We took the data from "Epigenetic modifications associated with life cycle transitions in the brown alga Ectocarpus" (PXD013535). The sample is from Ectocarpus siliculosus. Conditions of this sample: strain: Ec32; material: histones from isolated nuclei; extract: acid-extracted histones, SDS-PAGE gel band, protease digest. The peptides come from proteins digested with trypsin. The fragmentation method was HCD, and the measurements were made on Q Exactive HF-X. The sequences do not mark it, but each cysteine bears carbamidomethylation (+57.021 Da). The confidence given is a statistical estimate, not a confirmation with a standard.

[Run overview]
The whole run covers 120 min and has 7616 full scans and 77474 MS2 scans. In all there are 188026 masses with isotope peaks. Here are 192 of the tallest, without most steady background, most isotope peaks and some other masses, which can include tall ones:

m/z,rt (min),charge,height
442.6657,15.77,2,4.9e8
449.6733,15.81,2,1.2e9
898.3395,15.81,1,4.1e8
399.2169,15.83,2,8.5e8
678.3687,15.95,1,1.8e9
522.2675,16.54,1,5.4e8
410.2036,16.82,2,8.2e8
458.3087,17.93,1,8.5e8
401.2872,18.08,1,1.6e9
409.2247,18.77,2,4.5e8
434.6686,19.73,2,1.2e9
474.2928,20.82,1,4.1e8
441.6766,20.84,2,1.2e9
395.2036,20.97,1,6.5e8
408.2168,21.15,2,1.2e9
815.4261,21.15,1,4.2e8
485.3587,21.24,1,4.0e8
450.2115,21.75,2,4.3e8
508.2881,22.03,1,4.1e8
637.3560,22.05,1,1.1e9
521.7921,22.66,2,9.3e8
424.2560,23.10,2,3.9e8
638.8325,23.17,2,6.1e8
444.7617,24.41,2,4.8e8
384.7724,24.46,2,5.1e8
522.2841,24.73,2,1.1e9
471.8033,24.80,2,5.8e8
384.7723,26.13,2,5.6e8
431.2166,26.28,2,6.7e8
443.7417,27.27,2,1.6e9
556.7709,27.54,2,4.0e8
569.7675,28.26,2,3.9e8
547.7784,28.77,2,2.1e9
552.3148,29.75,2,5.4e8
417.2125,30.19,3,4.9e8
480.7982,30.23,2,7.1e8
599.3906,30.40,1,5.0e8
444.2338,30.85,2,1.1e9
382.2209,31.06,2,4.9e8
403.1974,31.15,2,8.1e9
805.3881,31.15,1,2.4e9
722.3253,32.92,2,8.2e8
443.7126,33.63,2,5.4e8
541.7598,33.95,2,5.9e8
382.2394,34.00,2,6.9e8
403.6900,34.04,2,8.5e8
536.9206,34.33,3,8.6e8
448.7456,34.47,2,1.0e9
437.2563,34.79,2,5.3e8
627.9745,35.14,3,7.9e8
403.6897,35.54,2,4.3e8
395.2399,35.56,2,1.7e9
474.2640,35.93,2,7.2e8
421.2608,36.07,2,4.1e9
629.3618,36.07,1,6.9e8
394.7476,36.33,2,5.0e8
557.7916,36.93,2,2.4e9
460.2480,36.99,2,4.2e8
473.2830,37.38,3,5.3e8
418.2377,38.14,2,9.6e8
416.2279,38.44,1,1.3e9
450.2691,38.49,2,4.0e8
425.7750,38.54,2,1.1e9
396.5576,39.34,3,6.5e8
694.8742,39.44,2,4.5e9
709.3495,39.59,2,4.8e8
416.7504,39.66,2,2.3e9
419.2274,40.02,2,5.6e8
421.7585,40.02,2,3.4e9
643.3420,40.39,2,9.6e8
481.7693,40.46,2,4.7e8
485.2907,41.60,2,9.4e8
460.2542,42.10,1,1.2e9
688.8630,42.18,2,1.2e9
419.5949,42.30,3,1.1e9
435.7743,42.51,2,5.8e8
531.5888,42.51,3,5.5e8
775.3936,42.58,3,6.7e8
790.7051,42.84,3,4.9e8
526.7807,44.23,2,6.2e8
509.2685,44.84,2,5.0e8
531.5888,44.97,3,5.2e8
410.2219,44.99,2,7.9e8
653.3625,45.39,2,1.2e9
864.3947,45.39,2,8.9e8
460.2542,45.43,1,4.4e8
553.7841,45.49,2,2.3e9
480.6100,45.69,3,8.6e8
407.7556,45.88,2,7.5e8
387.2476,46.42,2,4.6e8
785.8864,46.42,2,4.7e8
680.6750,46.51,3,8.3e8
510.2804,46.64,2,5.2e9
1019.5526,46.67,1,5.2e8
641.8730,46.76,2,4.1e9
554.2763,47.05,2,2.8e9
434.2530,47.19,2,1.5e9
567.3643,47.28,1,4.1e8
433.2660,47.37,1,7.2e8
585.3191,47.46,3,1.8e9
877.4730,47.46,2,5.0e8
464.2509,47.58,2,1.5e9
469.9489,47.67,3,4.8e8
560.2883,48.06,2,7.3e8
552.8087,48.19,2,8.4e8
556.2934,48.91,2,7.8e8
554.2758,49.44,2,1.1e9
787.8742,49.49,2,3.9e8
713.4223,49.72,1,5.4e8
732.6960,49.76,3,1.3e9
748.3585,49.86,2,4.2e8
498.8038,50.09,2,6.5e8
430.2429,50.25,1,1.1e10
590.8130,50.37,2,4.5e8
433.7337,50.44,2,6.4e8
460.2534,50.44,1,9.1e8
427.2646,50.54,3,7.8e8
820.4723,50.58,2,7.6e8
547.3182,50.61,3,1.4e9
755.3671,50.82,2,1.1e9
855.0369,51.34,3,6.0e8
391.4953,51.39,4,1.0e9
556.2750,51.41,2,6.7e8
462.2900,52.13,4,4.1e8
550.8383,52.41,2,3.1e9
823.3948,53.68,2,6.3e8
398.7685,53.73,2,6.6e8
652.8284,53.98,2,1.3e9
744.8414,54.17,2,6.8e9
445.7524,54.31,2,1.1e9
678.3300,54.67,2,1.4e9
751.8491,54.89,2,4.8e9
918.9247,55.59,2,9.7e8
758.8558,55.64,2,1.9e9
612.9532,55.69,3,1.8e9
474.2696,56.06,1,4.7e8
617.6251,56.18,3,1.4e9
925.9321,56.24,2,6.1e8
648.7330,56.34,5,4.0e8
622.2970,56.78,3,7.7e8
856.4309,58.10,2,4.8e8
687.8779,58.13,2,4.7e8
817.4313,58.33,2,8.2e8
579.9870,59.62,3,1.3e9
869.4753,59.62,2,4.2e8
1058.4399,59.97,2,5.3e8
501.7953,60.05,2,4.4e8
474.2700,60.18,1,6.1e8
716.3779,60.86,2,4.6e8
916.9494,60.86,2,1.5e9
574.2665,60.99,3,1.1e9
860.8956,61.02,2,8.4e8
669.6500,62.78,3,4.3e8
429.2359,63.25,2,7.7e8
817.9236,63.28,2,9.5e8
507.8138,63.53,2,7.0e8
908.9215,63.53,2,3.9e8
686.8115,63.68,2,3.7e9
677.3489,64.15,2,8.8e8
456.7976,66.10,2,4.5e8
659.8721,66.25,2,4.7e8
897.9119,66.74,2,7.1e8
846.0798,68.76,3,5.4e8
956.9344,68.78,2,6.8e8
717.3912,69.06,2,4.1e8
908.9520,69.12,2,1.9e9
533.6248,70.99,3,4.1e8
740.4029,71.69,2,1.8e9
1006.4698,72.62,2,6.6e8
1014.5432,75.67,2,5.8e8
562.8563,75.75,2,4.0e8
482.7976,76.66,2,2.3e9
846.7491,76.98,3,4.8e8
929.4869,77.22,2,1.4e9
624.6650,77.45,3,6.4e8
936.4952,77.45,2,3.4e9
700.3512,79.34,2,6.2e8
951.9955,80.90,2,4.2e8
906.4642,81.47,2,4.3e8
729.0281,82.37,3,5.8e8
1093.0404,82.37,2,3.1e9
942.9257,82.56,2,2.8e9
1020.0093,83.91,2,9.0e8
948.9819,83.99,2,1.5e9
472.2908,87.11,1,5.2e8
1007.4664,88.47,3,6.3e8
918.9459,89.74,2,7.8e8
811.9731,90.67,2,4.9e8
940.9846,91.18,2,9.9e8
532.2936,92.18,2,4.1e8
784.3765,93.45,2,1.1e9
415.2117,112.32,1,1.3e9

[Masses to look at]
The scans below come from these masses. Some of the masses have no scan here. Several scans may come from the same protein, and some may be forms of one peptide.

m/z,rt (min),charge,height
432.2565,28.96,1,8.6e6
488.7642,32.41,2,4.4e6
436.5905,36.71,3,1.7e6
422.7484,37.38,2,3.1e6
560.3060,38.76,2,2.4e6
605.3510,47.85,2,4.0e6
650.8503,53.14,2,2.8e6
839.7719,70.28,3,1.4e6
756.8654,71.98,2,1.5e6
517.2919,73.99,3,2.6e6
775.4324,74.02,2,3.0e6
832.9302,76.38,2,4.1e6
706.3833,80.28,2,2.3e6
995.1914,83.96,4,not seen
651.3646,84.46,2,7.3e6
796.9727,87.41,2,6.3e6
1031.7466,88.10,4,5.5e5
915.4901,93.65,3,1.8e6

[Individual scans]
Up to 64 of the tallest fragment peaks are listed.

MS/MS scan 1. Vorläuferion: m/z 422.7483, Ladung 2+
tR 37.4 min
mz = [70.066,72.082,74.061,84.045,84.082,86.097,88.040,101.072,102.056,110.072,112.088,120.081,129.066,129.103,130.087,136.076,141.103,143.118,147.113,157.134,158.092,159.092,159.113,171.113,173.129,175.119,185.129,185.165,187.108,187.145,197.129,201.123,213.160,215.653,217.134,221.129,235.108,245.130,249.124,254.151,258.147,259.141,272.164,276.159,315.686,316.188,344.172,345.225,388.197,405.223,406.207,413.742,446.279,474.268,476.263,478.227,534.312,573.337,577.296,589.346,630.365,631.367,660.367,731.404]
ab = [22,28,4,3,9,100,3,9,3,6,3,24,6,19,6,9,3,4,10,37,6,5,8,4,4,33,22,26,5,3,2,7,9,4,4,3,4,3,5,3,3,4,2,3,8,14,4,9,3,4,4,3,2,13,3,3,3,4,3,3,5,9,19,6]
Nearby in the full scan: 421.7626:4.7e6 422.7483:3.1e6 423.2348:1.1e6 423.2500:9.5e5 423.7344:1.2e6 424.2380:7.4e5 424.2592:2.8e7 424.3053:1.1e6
Likeliest peptide: LASVEGLR
Match probability: 99%
Annotated peaks:
72.082 imm V
84.045 imm E-H2O
86.097 imm L/I
102.056 imm E
112.088 imm R-NH3
143.118 internal GL-CO
157.134 a2
158.092 y1-NH3
159.113 internal SV-CO
171.113 internal GL
175.119 y1
185.129 b2
187.108 internal SV
254.151 b3-H2O
258.147 internal ASV
272.164 b3
345.225 y3
413.742 prec-H2O²⁺
474.268 y4
573.337 y5
660.367 y6
731.404 y7

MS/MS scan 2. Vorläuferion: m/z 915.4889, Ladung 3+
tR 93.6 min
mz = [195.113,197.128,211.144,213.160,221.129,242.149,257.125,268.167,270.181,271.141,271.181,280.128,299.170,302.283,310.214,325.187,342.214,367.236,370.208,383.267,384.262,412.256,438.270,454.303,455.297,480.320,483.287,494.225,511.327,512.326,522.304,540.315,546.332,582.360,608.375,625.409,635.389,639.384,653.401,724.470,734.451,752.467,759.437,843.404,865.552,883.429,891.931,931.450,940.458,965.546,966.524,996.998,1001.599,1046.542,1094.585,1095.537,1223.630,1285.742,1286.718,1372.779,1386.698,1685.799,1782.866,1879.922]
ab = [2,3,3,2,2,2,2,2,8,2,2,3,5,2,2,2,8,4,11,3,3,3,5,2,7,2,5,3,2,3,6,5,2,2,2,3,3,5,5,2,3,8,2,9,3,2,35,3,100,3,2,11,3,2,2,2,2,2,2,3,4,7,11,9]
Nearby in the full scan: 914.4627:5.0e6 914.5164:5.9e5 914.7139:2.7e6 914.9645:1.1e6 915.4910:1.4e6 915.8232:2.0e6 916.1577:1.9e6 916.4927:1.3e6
Likeliest peptide: AGLGAIGLVLPPPSDYEESVKEFVTR
Match probability: 99%
Annotated peaks:
195.113 internal PP
211.144 internal LP
213.160 internal LV
242.149 b3
270.181 internal GLV
299.170 b4
310.214 internal VLP
342.214 a5
370.208 b5
383.267 internal IGLV
455.297 a6
483.287 b6
494.225 internal PPPSD
522.304 y4
540.315 b7
635.389 b8-H2O
653.401 b8
724.470 a9
734.451 b9-H2O
752.467 b9
843.404 y14²⁺
865.552 b10
883.429 y15-NH3²⁺
891.931 y15²⁺
931.450 y16-H2O²⁺
940.458 y16²⁺
965.546 y8
996.998 y17²⁺
1046.542 y18²⁺
1094.585 y9
1223.630 y10
1386.698 y11
1685.799 y14
1782.866 y15
1879.922 y16

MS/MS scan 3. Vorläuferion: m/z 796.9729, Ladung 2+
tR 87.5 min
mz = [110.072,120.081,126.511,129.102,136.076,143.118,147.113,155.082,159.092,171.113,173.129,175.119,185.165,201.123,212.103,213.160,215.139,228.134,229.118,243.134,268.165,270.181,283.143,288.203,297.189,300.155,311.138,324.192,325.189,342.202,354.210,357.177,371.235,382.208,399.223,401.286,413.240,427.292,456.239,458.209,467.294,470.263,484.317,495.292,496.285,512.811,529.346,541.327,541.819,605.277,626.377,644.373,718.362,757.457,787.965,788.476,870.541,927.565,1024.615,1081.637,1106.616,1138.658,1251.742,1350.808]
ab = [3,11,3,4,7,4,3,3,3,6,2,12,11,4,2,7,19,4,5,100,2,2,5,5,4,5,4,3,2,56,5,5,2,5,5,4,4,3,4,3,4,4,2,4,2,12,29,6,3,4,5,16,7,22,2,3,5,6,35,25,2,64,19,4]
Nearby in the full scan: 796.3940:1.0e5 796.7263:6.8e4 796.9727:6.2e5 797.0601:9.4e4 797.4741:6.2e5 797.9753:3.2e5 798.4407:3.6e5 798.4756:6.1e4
Likeliest peptide: LEVLGGPGLIDGAILR
Match probability: 99%
Annotated peaks:
143.118 internal LG-CO
155.082 internal GP
171.113 internal LG
175.119 y1
185.165 internal VL-CO
201.123 internal EV-CO
212.103 internal GGP
213.160 internal VL
215.139 a2
228.134 internal LGG
229.118 internal EV
243.134 b2
268.165 internal PGL
270.181 internal VLG
288.203 y2
324.192 b3-H2O
325.189 internal LGGP
342.202 b3
357.177 internal IDGA
399.223 internal EVLG
401.286 y3
512.811 y10²⁺
529.346 y5
541.327 y11²⁺
626.377 y13²⁺
644.373 y6
757.457 y7
787.965 prec-H2O²⁺
870.541 y8
927.565 y9
1024.615 y10
1081.637 y11
1138.658 y12
1251.742 y13
1350.808 y14

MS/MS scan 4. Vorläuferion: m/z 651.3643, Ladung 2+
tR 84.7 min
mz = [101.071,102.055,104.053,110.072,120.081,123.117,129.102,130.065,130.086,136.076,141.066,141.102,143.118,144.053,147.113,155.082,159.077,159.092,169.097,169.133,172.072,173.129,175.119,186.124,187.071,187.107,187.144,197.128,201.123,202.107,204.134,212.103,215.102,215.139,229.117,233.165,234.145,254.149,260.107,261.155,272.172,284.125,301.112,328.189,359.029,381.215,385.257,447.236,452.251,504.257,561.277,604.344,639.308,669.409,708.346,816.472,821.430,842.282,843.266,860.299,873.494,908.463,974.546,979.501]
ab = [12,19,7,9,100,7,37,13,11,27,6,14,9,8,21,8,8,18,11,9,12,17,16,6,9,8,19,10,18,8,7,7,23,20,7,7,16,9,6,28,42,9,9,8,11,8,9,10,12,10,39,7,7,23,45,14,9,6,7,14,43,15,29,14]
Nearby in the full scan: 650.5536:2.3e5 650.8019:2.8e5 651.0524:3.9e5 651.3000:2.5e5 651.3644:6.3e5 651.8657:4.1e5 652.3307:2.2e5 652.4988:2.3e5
Likeliest peptide: VDLTGFGNLIPR
Match probability: 99%
Annotated peaks:
120.081 imm F
175.119 y1
187.107 a2
215.102 b2
272.172 y2
328.189 b3
385.257 y3
669.409 y6
816.472 y7
873.494 y8
974.546 y9
Probably co-isolated: NGEGESDGGGIASLFGGWGGK (3+), giving y1 147.113, b2 172.072, y2 204.134, y3 261.155, b3 301.112, y4 447.236, y5 504.257, y6 561.277, y7 708.346, y8 821.430, b10 860.299, y9 908.463, y10 979.501

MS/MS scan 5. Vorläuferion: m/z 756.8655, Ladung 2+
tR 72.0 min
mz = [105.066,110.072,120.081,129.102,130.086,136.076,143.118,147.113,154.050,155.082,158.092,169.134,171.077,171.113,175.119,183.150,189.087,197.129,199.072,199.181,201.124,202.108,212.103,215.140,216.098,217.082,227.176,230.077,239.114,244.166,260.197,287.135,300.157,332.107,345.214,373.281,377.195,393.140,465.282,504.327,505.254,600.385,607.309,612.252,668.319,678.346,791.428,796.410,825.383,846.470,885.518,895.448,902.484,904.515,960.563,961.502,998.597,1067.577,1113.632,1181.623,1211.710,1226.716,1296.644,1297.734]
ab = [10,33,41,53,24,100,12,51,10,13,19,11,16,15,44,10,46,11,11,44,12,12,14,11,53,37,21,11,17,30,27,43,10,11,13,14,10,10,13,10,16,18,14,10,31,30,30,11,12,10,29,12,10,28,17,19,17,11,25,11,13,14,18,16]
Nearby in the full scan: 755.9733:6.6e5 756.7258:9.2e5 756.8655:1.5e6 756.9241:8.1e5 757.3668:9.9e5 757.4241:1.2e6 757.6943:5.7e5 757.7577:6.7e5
Likeliest peptide: SEDGGYLLAFDTPK
Match probability: 99%
Annotated peaks:
120.081 imm F
129.102 y1-H2O
130.086 y1-NH3
136.076 imm Y
147.113 y1
189.087 a2
199.072 b2-H2O
217.082 b2
230.077 internal DGG
244.166 y2
332.107 b3
345.214 y3
393.140 internal DGGY
607.309 y5
678.346 y6
791.428 y7
904.515 y8
1067.577 y9
1181.623 y11
1296.644 y12

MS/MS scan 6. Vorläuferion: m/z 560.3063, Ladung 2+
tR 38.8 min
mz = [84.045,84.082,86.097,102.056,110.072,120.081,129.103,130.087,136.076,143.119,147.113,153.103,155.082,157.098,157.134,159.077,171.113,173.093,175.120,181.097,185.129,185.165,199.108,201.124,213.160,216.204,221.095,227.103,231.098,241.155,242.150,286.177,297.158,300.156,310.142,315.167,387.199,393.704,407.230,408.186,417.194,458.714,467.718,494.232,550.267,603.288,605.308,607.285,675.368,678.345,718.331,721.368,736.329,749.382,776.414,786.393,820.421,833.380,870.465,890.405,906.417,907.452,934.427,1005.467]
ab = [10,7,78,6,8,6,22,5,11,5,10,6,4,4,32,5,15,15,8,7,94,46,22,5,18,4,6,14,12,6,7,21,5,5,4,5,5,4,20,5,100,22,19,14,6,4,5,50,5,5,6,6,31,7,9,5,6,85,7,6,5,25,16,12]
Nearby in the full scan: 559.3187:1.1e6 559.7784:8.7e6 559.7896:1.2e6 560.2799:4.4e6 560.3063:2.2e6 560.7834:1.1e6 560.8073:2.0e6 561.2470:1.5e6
Likeliest peptide: VLSAAAAEPYK
Match probability: 99%
Annotated peaks:
84.045 imm E-H2O
84.082 imm K-NH3
86.097 imm L/I
102.056 imm E
129.103 y1-H2O
130.087 y1-NH3
136.076 imm Y
147.113 y1
185.165 a2
213.160 b2
407.230 y3
678.345 y6
749.382 y7
820.421 y8
907.452 y9

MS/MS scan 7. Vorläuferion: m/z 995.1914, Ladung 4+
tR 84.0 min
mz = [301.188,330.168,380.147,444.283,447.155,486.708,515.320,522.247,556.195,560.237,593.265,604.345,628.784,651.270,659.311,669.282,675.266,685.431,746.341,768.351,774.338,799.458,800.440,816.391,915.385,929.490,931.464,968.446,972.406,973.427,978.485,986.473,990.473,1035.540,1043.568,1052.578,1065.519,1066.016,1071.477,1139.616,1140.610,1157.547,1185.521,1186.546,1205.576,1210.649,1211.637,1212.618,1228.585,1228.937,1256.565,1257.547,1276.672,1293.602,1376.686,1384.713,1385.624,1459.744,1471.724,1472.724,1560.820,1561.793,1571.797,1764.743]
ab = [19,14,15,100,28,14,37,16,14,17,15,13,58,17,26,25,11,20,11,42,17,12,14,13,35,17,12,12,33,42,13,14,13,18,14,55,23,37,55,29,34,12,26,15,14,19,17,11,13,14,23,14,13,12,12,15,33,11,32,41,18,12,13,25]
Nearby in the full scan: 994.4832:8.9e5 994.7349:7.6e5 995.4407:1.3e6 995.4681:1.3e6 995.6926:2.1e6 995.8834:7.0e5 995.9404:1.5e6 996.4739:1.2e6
Likeliest peptide: none found

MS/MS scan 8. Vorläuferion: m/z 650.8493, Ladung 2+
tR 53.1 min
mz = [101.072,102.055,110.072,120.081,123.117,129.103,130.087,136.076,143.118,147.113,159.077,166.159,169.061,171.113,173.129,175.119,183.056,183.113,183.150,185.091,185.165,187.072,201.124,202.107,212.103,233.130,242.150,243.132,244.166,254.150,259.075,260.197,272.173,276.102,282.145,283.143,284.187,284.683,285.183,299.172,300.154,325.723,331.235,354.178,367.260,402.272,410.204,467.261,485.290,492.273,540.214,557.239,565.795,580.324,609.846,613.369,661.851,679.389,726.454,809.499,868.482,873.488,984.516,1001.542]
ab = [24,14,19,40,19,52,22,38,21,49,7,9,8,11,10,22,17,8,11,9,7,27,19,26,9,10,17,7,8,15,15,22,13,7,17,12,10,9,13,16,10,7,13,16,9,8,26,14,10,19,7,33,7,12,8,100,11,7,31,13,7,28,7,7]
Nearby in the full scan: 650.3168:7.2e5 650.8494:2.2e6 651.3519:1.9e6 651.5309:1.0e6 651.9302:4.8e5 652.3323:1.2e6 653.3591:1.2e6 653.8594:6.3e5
Likeliest peptide: EGLQM(+15.99)LPNAALK
Match probability: 99%
Annotated peaks:
101.072 imm Q
102.055 a1
129.103 y1-H2O
130.087 y1-NH3
147.113 y1
159.077 a2
169.061 b2-H2O
187.072 b2
260.197 y2
282.145 b3-H2O
283.143 internal PNA
299.172 internal GLQ
300.154 b3
331.235 y3
354.178 internal PNAA
402.272 y4
410.204 b4-H2O
467.261 internal PNAAL
557.239 b5-H2O
613.369 y6
726.454 y7
873.488 y8
984.516 y9-NH3
1001.542 y9

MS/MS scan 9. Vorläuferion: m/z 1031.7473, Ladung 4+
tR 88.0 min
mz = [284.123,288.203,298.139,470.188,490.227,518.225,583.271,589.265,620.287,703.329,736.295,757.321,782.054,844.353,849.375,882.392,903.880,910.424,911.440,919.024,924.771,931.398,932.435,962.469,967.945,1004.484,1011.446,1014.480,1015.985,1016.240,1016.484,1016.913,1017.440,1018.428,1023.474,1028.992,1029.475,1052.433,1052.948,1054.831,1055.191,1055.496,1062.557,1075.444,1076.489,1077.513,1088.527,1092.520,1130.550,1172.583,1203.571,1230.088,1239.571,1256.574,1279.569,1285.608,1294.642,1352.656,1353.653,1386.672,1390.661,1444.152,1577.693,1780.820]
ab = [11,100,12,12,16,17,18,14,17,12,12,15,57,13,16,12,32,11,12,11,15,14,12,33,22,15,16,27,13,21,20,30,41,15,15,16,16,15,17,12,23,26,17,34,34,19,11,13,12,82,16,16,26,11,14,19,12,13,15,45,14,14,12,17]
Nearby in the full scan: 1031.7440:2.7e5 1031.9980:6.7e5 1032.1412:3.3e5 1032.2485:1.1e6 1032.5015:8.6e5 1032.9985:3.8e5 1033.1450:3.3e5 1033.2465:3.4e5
Likeliest peptide: APEGYAM(+15.99)LLNYIGGAQDPAIKDLSD(+14.02)DEIVAECDRDIR
Match probability: 10%
Not ruled out: APEGYAM(+15.99)LLNYIGGAQDPAIKDLSDD(+14.02)EIVAECDRDIR - 10%; APEGYAM(+15.99)LLNYIGGAQDPAIKDLSDDE(+14.02)IVAECDRDIR - 5%
Too few site-determining ions to place the modification firmly.
Annotated peaks for the leading candidate:
284.123 internal PEG
288.203 y2
298.139 b3
490.227 a5
518.225 b5
589.265 b6
736.295 b7
782.054 y20³⁺
849.375 b8
910.424 y15²⁺
924.771 y25³⁺
962.469 b9
967.945 y16²⁺
1017.440 y8-NH3
1023.474 y17-NH3²⁺
1054.831 y28³⁺
1076.489 b10
1088.527 y18²⁺
1092.520 y29³⁺
1172.583 y20²⁺
1230.088 y21²⁺
1239.571 b11
1279.569 b35³⁺
1285.608 y22-NH3²⁺
1352.656 b12
1353.653 b12 13C
1386.672 y25²⁺
1780.820 b17

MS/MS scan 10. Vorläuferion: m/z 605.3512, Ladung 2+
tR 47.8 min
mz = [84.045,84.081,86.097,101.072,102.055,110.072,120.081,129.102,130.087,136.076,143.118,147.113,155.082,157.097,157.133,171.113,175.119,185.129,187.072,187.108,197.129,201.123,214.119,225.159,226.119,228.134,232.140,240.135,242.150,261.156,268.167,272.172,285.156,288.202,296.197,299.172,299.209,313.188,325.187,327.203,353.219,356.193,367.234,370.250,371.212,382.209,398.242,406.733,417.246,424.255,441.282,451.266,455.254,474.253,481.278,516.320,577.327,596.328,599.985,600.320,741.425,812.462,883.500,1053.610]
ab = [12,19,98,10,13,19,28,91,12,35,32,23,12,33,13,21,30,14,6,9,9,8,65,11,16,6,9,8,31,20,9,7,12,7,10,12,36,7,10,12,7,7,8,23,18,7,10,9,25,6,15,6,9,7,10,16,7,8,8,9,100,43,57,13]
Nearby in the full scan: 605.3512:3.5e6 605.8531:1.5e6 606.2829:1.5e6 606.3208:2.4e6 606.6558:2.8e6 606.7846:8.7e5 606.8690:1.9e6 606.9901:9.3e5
Likeliest peptide: GVGLAAPQVGVNK
Match probability: 99%
Annotated peaks:
84.045 imm Q-NH3
84.081 imm K-NH3
86.097 imm L/I
101.072 imm Q
129.102 a2
130.087 y1-NH3
143.118 internal GL-CO
147.113 y1
157.097 b2
157.133 internal LA-CO
171.113 internal GL
185.129 internal LA
214.119 b3
226.119 internal PQ
228.134 internal QV
240.135 internal AAP
242.150 internal GLA
261.156 y2
285.156 internal QVG
299.209 a4
313.188 internal GLAA
325.187 internal PQV
327.203 b4
353.219 internal LAAP
371.212 y7²⁺
382.209 internal PQVG
398.242 b5
406.733 y8²⁺
417.246 y4
451.266 b6-H2O
481.278 internal PQVGV
741.425 y7
812.462 y8
883.500 y9
1053.610 y11

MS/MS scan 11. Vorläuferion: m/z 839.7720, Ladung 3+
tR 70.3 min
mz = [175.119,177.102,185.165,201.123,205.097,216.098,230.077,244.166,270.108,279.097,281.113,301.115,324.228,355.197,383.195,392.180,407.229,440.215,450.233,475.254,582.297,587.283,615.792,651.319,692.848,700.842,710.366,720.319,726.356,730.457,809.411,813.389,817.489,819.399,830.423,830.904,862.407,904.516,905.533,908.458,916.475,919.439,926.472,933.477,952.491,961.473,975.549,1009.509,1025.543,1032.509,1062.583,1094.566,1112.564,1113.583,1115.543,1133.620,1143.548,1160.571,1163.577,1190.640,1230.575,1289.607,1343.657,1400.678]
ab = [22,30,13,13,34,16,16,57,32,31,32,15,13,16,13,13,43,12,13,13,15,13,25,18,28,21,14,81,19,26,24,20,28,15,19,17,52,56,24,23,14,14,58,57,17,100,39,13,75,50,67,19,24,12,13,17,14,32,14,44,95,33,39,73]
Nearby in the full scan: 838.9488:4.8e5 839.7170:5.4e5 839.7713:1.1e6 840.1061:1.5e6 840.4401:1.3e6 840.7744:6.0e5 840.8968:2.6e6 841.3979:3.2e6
Likeliest peptide: VAGVDHFSLVSSQGASASSPLLYPK
Match probability: 99%
Annotated peaks:
216.098 internal GAS
244.166 y2
324.228 internal PLL
407.229 y3
692.848 b14²⁺
726.356 b7
813.389 b8
817.489 y7
904.516 y8
908.458 b9-H2O
926.472 b9
975.549 y9
1025.543 b10
1062.583 y10
1094.566 b11-H2O
1112.564 b11
1133.620 y11
1190.640 y12

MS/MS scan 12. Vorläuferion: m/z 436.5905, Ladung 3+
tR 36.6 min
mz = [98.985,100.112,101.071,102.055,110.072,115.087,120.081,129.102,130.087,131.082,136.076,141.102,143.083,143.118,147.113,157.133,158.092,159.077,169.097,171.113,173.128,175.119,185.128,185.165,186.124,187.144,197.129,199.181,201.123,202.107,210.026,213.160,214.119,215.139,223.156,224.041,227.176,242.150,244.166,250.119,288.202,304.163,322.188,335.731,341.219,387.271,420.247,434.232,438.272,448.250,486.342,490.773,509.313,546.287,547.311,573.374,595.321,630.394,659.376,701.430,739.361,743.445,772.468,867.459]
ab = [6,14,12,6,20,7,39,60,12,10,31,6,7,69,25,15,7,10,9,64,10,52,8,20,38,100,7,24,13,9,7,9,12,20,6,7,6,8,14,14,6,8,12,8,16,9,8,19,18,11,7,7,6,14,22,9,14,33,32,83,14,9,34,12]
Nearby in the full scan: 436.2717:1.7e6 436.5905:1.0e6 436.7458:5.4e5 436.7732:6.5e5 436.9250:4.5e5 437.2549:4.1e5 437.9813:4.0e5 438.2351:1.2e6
Likeliest peptide: TILLKDDAPPPK
Match probability: 99%
Annotated peaks:
129.102 y1-H2O
130.087 y1-NH3
147.113 y1
171.113 y3²⁺
187.144 a2
197.129 b2-H2O
215.139 b2
244.166 y2
341.219 y3
434.232 y8²⁺
438.272 y4
490.773 y9²⁺
509.313 y5
547.311 y10²⁺
739.361 y7
867.459 y8
Probably co-isolated: VAAGSVVLR (2+), giving y1 175.119, b3 242.150, y2 288.202, y3 387.271, y4 486.342, y5 573.374, y6 630.394, y7 701.430, y8 772.468

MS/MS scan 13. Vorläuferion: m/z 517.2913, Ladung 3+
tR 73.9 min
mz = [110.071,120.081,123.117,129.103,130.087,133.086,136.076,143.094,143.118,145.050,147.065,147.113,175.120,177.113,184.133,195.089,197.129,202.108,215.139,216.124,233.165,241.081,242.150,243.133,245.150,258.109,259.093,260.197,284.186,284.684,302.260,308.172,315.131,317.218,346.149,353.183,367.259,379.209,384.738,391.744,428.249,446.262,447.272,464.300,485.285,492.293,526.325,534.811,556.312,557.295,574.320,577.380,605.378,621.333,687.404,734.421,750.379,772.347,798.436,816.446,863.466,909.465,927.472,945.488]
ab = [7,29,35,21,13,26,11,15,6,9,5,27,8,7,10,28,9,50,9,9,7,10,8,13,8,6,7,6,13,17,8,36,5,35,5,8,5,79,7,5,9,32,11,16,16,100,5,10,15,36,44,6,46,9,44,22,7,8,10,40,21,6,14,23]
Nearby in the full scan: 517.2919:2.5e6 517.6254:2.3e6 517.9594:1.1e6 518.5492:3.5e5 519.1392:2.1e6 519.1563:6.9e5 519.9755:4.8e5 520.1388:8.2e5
Likeliest peptide: GHLAILEELQEGLK
Match probability: 99%
Annotated peaks:
110.071 imm H
129.103 y1-H2O
130.087 y1-NH3
147.113 y1
195.089 b2
215.139 internal LE-CO
241.081 internal EE-H2O
242.150 internal LQ
243.133 internal LE
258.109 internal QE
259.093 internal EE
260.197 y2
308.172 b3
315.131 internal QEG
317.218 y3
379.209 b4
428.249 y4-H2O
446.262 y4
464.300 a5
492.293 b5
556.312 y5-H2O
557.295 y5-NH3
574.320 y5
577.380 a6
605.378 b6
687.404 y6
734.421 b7
798.436 y7-H2O
816.446 y7
863.466 b8
927.472 y8-H2O
945.488 y8

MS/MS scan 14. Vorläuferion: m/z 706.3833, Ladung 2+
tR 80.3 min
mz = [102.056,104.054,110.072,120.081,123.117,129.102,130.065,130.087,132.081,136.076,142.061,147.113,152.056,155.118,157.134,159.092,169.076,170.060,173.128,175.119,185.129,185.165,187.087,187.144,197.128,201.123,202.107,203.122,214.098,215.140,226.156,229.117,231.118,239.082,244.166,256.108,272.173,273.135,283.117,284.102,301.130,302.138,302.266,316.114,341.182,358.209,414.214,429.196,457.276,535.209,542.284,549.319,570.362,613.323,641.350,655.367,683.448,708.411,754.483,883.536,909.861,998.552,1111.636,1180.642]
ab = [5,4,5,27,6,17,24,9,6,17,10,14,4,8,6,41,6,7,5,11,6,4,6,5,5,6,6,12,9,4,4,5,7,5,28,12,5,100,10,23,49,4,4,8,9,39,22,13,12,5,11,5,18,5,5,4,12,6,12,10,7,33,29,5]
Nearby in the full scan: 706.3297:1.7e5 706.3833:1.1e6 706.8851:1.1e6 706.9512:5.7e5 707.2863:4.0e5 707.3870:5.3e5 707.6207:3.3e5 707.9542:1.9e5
Likeliest peptide: NWLDEAILVNPK
Match probability: 99%
Annotated peaks:
102.056 imm E
129.102 y1-H2O
130.087 y1-NH3
147.113 y1
157.134 internal AI-CO
159.092 imm W
185.129 internal AI
201.123 internal LD-CO
226.156 y2-H2O
229.117 internal LD
244.166 y2
273.135 a2
283.117 b2-H2O
284.102 b2-NH3
301.130 b2
316.114 internal DEA
341.182 y3-NH3
358.209 y3
414.214 b3
429.196 internal LDEA
457.276 y4
570.362 y5
683.448 y6
754.483 y7
998.552 y9
1111.636 y10

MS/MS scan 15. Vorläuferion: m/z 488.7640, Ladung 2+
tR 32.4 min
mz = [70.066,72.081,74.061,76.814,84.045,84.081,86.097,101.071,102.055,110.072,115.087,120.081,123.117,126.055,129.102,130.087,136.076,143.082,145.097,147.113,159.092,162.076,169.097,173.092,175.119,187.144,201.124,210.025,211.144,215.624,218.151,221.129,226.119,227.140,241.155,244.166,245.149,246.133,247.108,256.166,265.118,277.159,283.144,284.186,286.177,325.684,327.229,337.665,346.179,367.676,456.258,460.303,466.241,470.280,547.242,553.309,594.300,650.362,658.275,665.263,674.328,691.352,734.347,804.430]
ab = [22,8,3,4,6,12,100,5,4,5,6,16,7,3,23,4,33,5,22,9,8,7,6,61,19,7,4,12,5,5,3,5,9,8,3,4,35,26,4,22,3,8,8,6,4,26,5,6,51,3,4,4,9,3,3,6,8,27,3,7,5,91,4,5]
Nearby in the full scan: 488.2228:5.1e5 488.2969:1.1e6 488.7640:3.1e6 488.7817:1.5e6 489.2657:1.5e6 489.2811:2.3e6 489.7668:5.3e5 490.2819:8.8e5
Likeliest peptide: TAIPQYQR
Match probability: 99%
Annotated peaks:
70.066 imm P
74.061 a1
84.045 imm Q-NH3
86.097 imm L/I
101.071 imm Q
136.076 imm Y
145.097 a2
173.092 b2
175.119 y1
211.144 internal IP
226.119 internal PQ
286.177 b3
337.665 y5-NH3²⁺
346.179 y5²⁺
466.241 y3
594.300 y4
674.328 y5-NH3
691.352 y5
804.430 y6

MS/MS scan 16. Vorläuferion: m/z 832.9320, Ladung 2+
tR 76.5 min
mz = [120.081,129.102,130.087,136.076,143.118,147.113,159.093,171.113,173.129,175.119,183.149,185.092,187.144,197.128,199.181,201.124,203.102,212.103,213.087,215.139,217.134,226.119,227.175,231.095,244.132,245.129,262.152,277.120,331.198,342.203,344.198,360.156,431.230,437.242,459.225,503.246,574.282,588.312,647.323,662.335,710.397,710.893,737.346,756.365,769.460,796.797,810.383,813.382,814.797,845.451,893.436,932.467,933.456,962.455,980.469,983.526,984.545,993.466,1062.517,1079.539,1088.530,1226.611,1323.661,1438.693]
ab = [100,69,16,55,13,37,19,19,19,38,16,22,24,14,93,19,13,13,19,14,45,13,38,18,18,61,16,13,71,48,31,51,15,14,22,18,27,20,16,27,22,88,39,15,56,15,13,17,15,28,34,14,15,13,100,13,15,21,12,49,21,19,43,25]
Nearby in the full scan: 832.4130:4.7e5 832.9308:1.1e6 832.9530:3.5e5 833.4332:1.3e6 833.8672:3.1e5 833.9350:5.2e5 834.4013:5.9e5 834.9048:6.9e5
Likeliest peptide: LIDPFVSGVYAGDPSK
Match probability: 99%
Annotated peaks:
120.081 imm F
129.102 y1-H2O
130.087 y1-NH3
136.076 imm Y
147.113 y1
185.092 internal PS
199.181 a2
213.087 internal DP
217.134 internal PF-CO
226.119 internal VSG-H2O
227.175 b2
244.132 internal VSG
245.129 internal PF
331.198 y3
342.203 b3
344.198 internal PFV
360.156 internal DPF
431.230 internal PFVS
459.225 internal DPFV
503.246 y5
574.282 y6
662.335 y13²⁺
737.346 y7
893.436 y9
962.455 y10-H2O
980.469 y10
1062.517 y11-NH3
1079.539 y11
1226.611 y12
1323.661 y13
1438.693 y14

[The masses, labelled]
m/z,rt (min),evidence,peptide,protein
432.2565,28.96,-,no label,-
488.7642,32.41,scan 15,TAIPQYQR,PPX
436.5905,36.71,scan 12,TILLKDDAPPPK,PPX
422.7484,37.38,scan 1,LASVEGLR,PPX
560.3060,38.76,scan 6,VLSAAAAEPYK,NAD(P)-binding domain-containing protein (D7FHE2)
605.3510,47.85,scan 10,GVGLAAPQVGVNK,Peptide deformylase (D8LQR4)
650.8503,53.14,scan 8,EGLQM(+15.99)LPNAALK,PPX
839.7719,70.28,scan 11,VAGVDHFSLVSSQGASASSPLLYPK,NAD(P)-binding domain-containing protein (D7FHE2)
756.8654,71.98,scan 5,SEDGGYLLAFDTPK,PPX
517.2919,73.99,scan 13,GHLAILEELQEGLK,PPX
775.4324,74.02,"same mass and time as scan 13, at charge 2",GHLAILEELQEGLK,PPX
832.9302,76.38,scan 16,LIDPFVSGVYAGDPSK,PPX
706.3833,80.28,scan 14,NWLDEAILVNPK,Peptide deformylase (D8LQR4)
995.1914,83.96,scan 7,no label,-
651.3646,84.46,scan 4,VDLTGFGNLIPR,PPX
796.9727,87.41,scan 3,LEVLGGPGLIDGAILR,PPX
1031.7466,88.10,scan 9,APEGYAM(+15.99)LLNYIGGAQDPAIKDLSD(+14.02)DEIVAECDRDIR (only a guess),"PPX, if the peptide is right"
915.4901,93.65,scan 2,AGLGAIGLVLPPPSDYEESVKEFVTR,PPX

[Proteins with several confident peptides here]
- Scans 1, 2, 3, 4, 5, 8, 12, 13, 15 and 16: 10 peptides of Protoporphyrinogen oxidase (PPX, D7FU83). These scans cover residues 177-202, 212-227, 240-255, 288-299, 318-331, 350-357, 388-399, 456-467 and 476-497 of its 551 residues. Scan 9 may belong here too.
- Scans 6 and 11: 2 peptides of NAD(P)-binding domain-containing protein (Esi_0107_0074, D7FHE2). These scans cover residues 8-18 and 136-160 of its 205 residues.
- Scans 10 and 14: 2 peptides of Peptide deformylase (Esi_0060_0046, D8LQR4). These scans cover residues 133-145 and 158-169 of its 209 residues.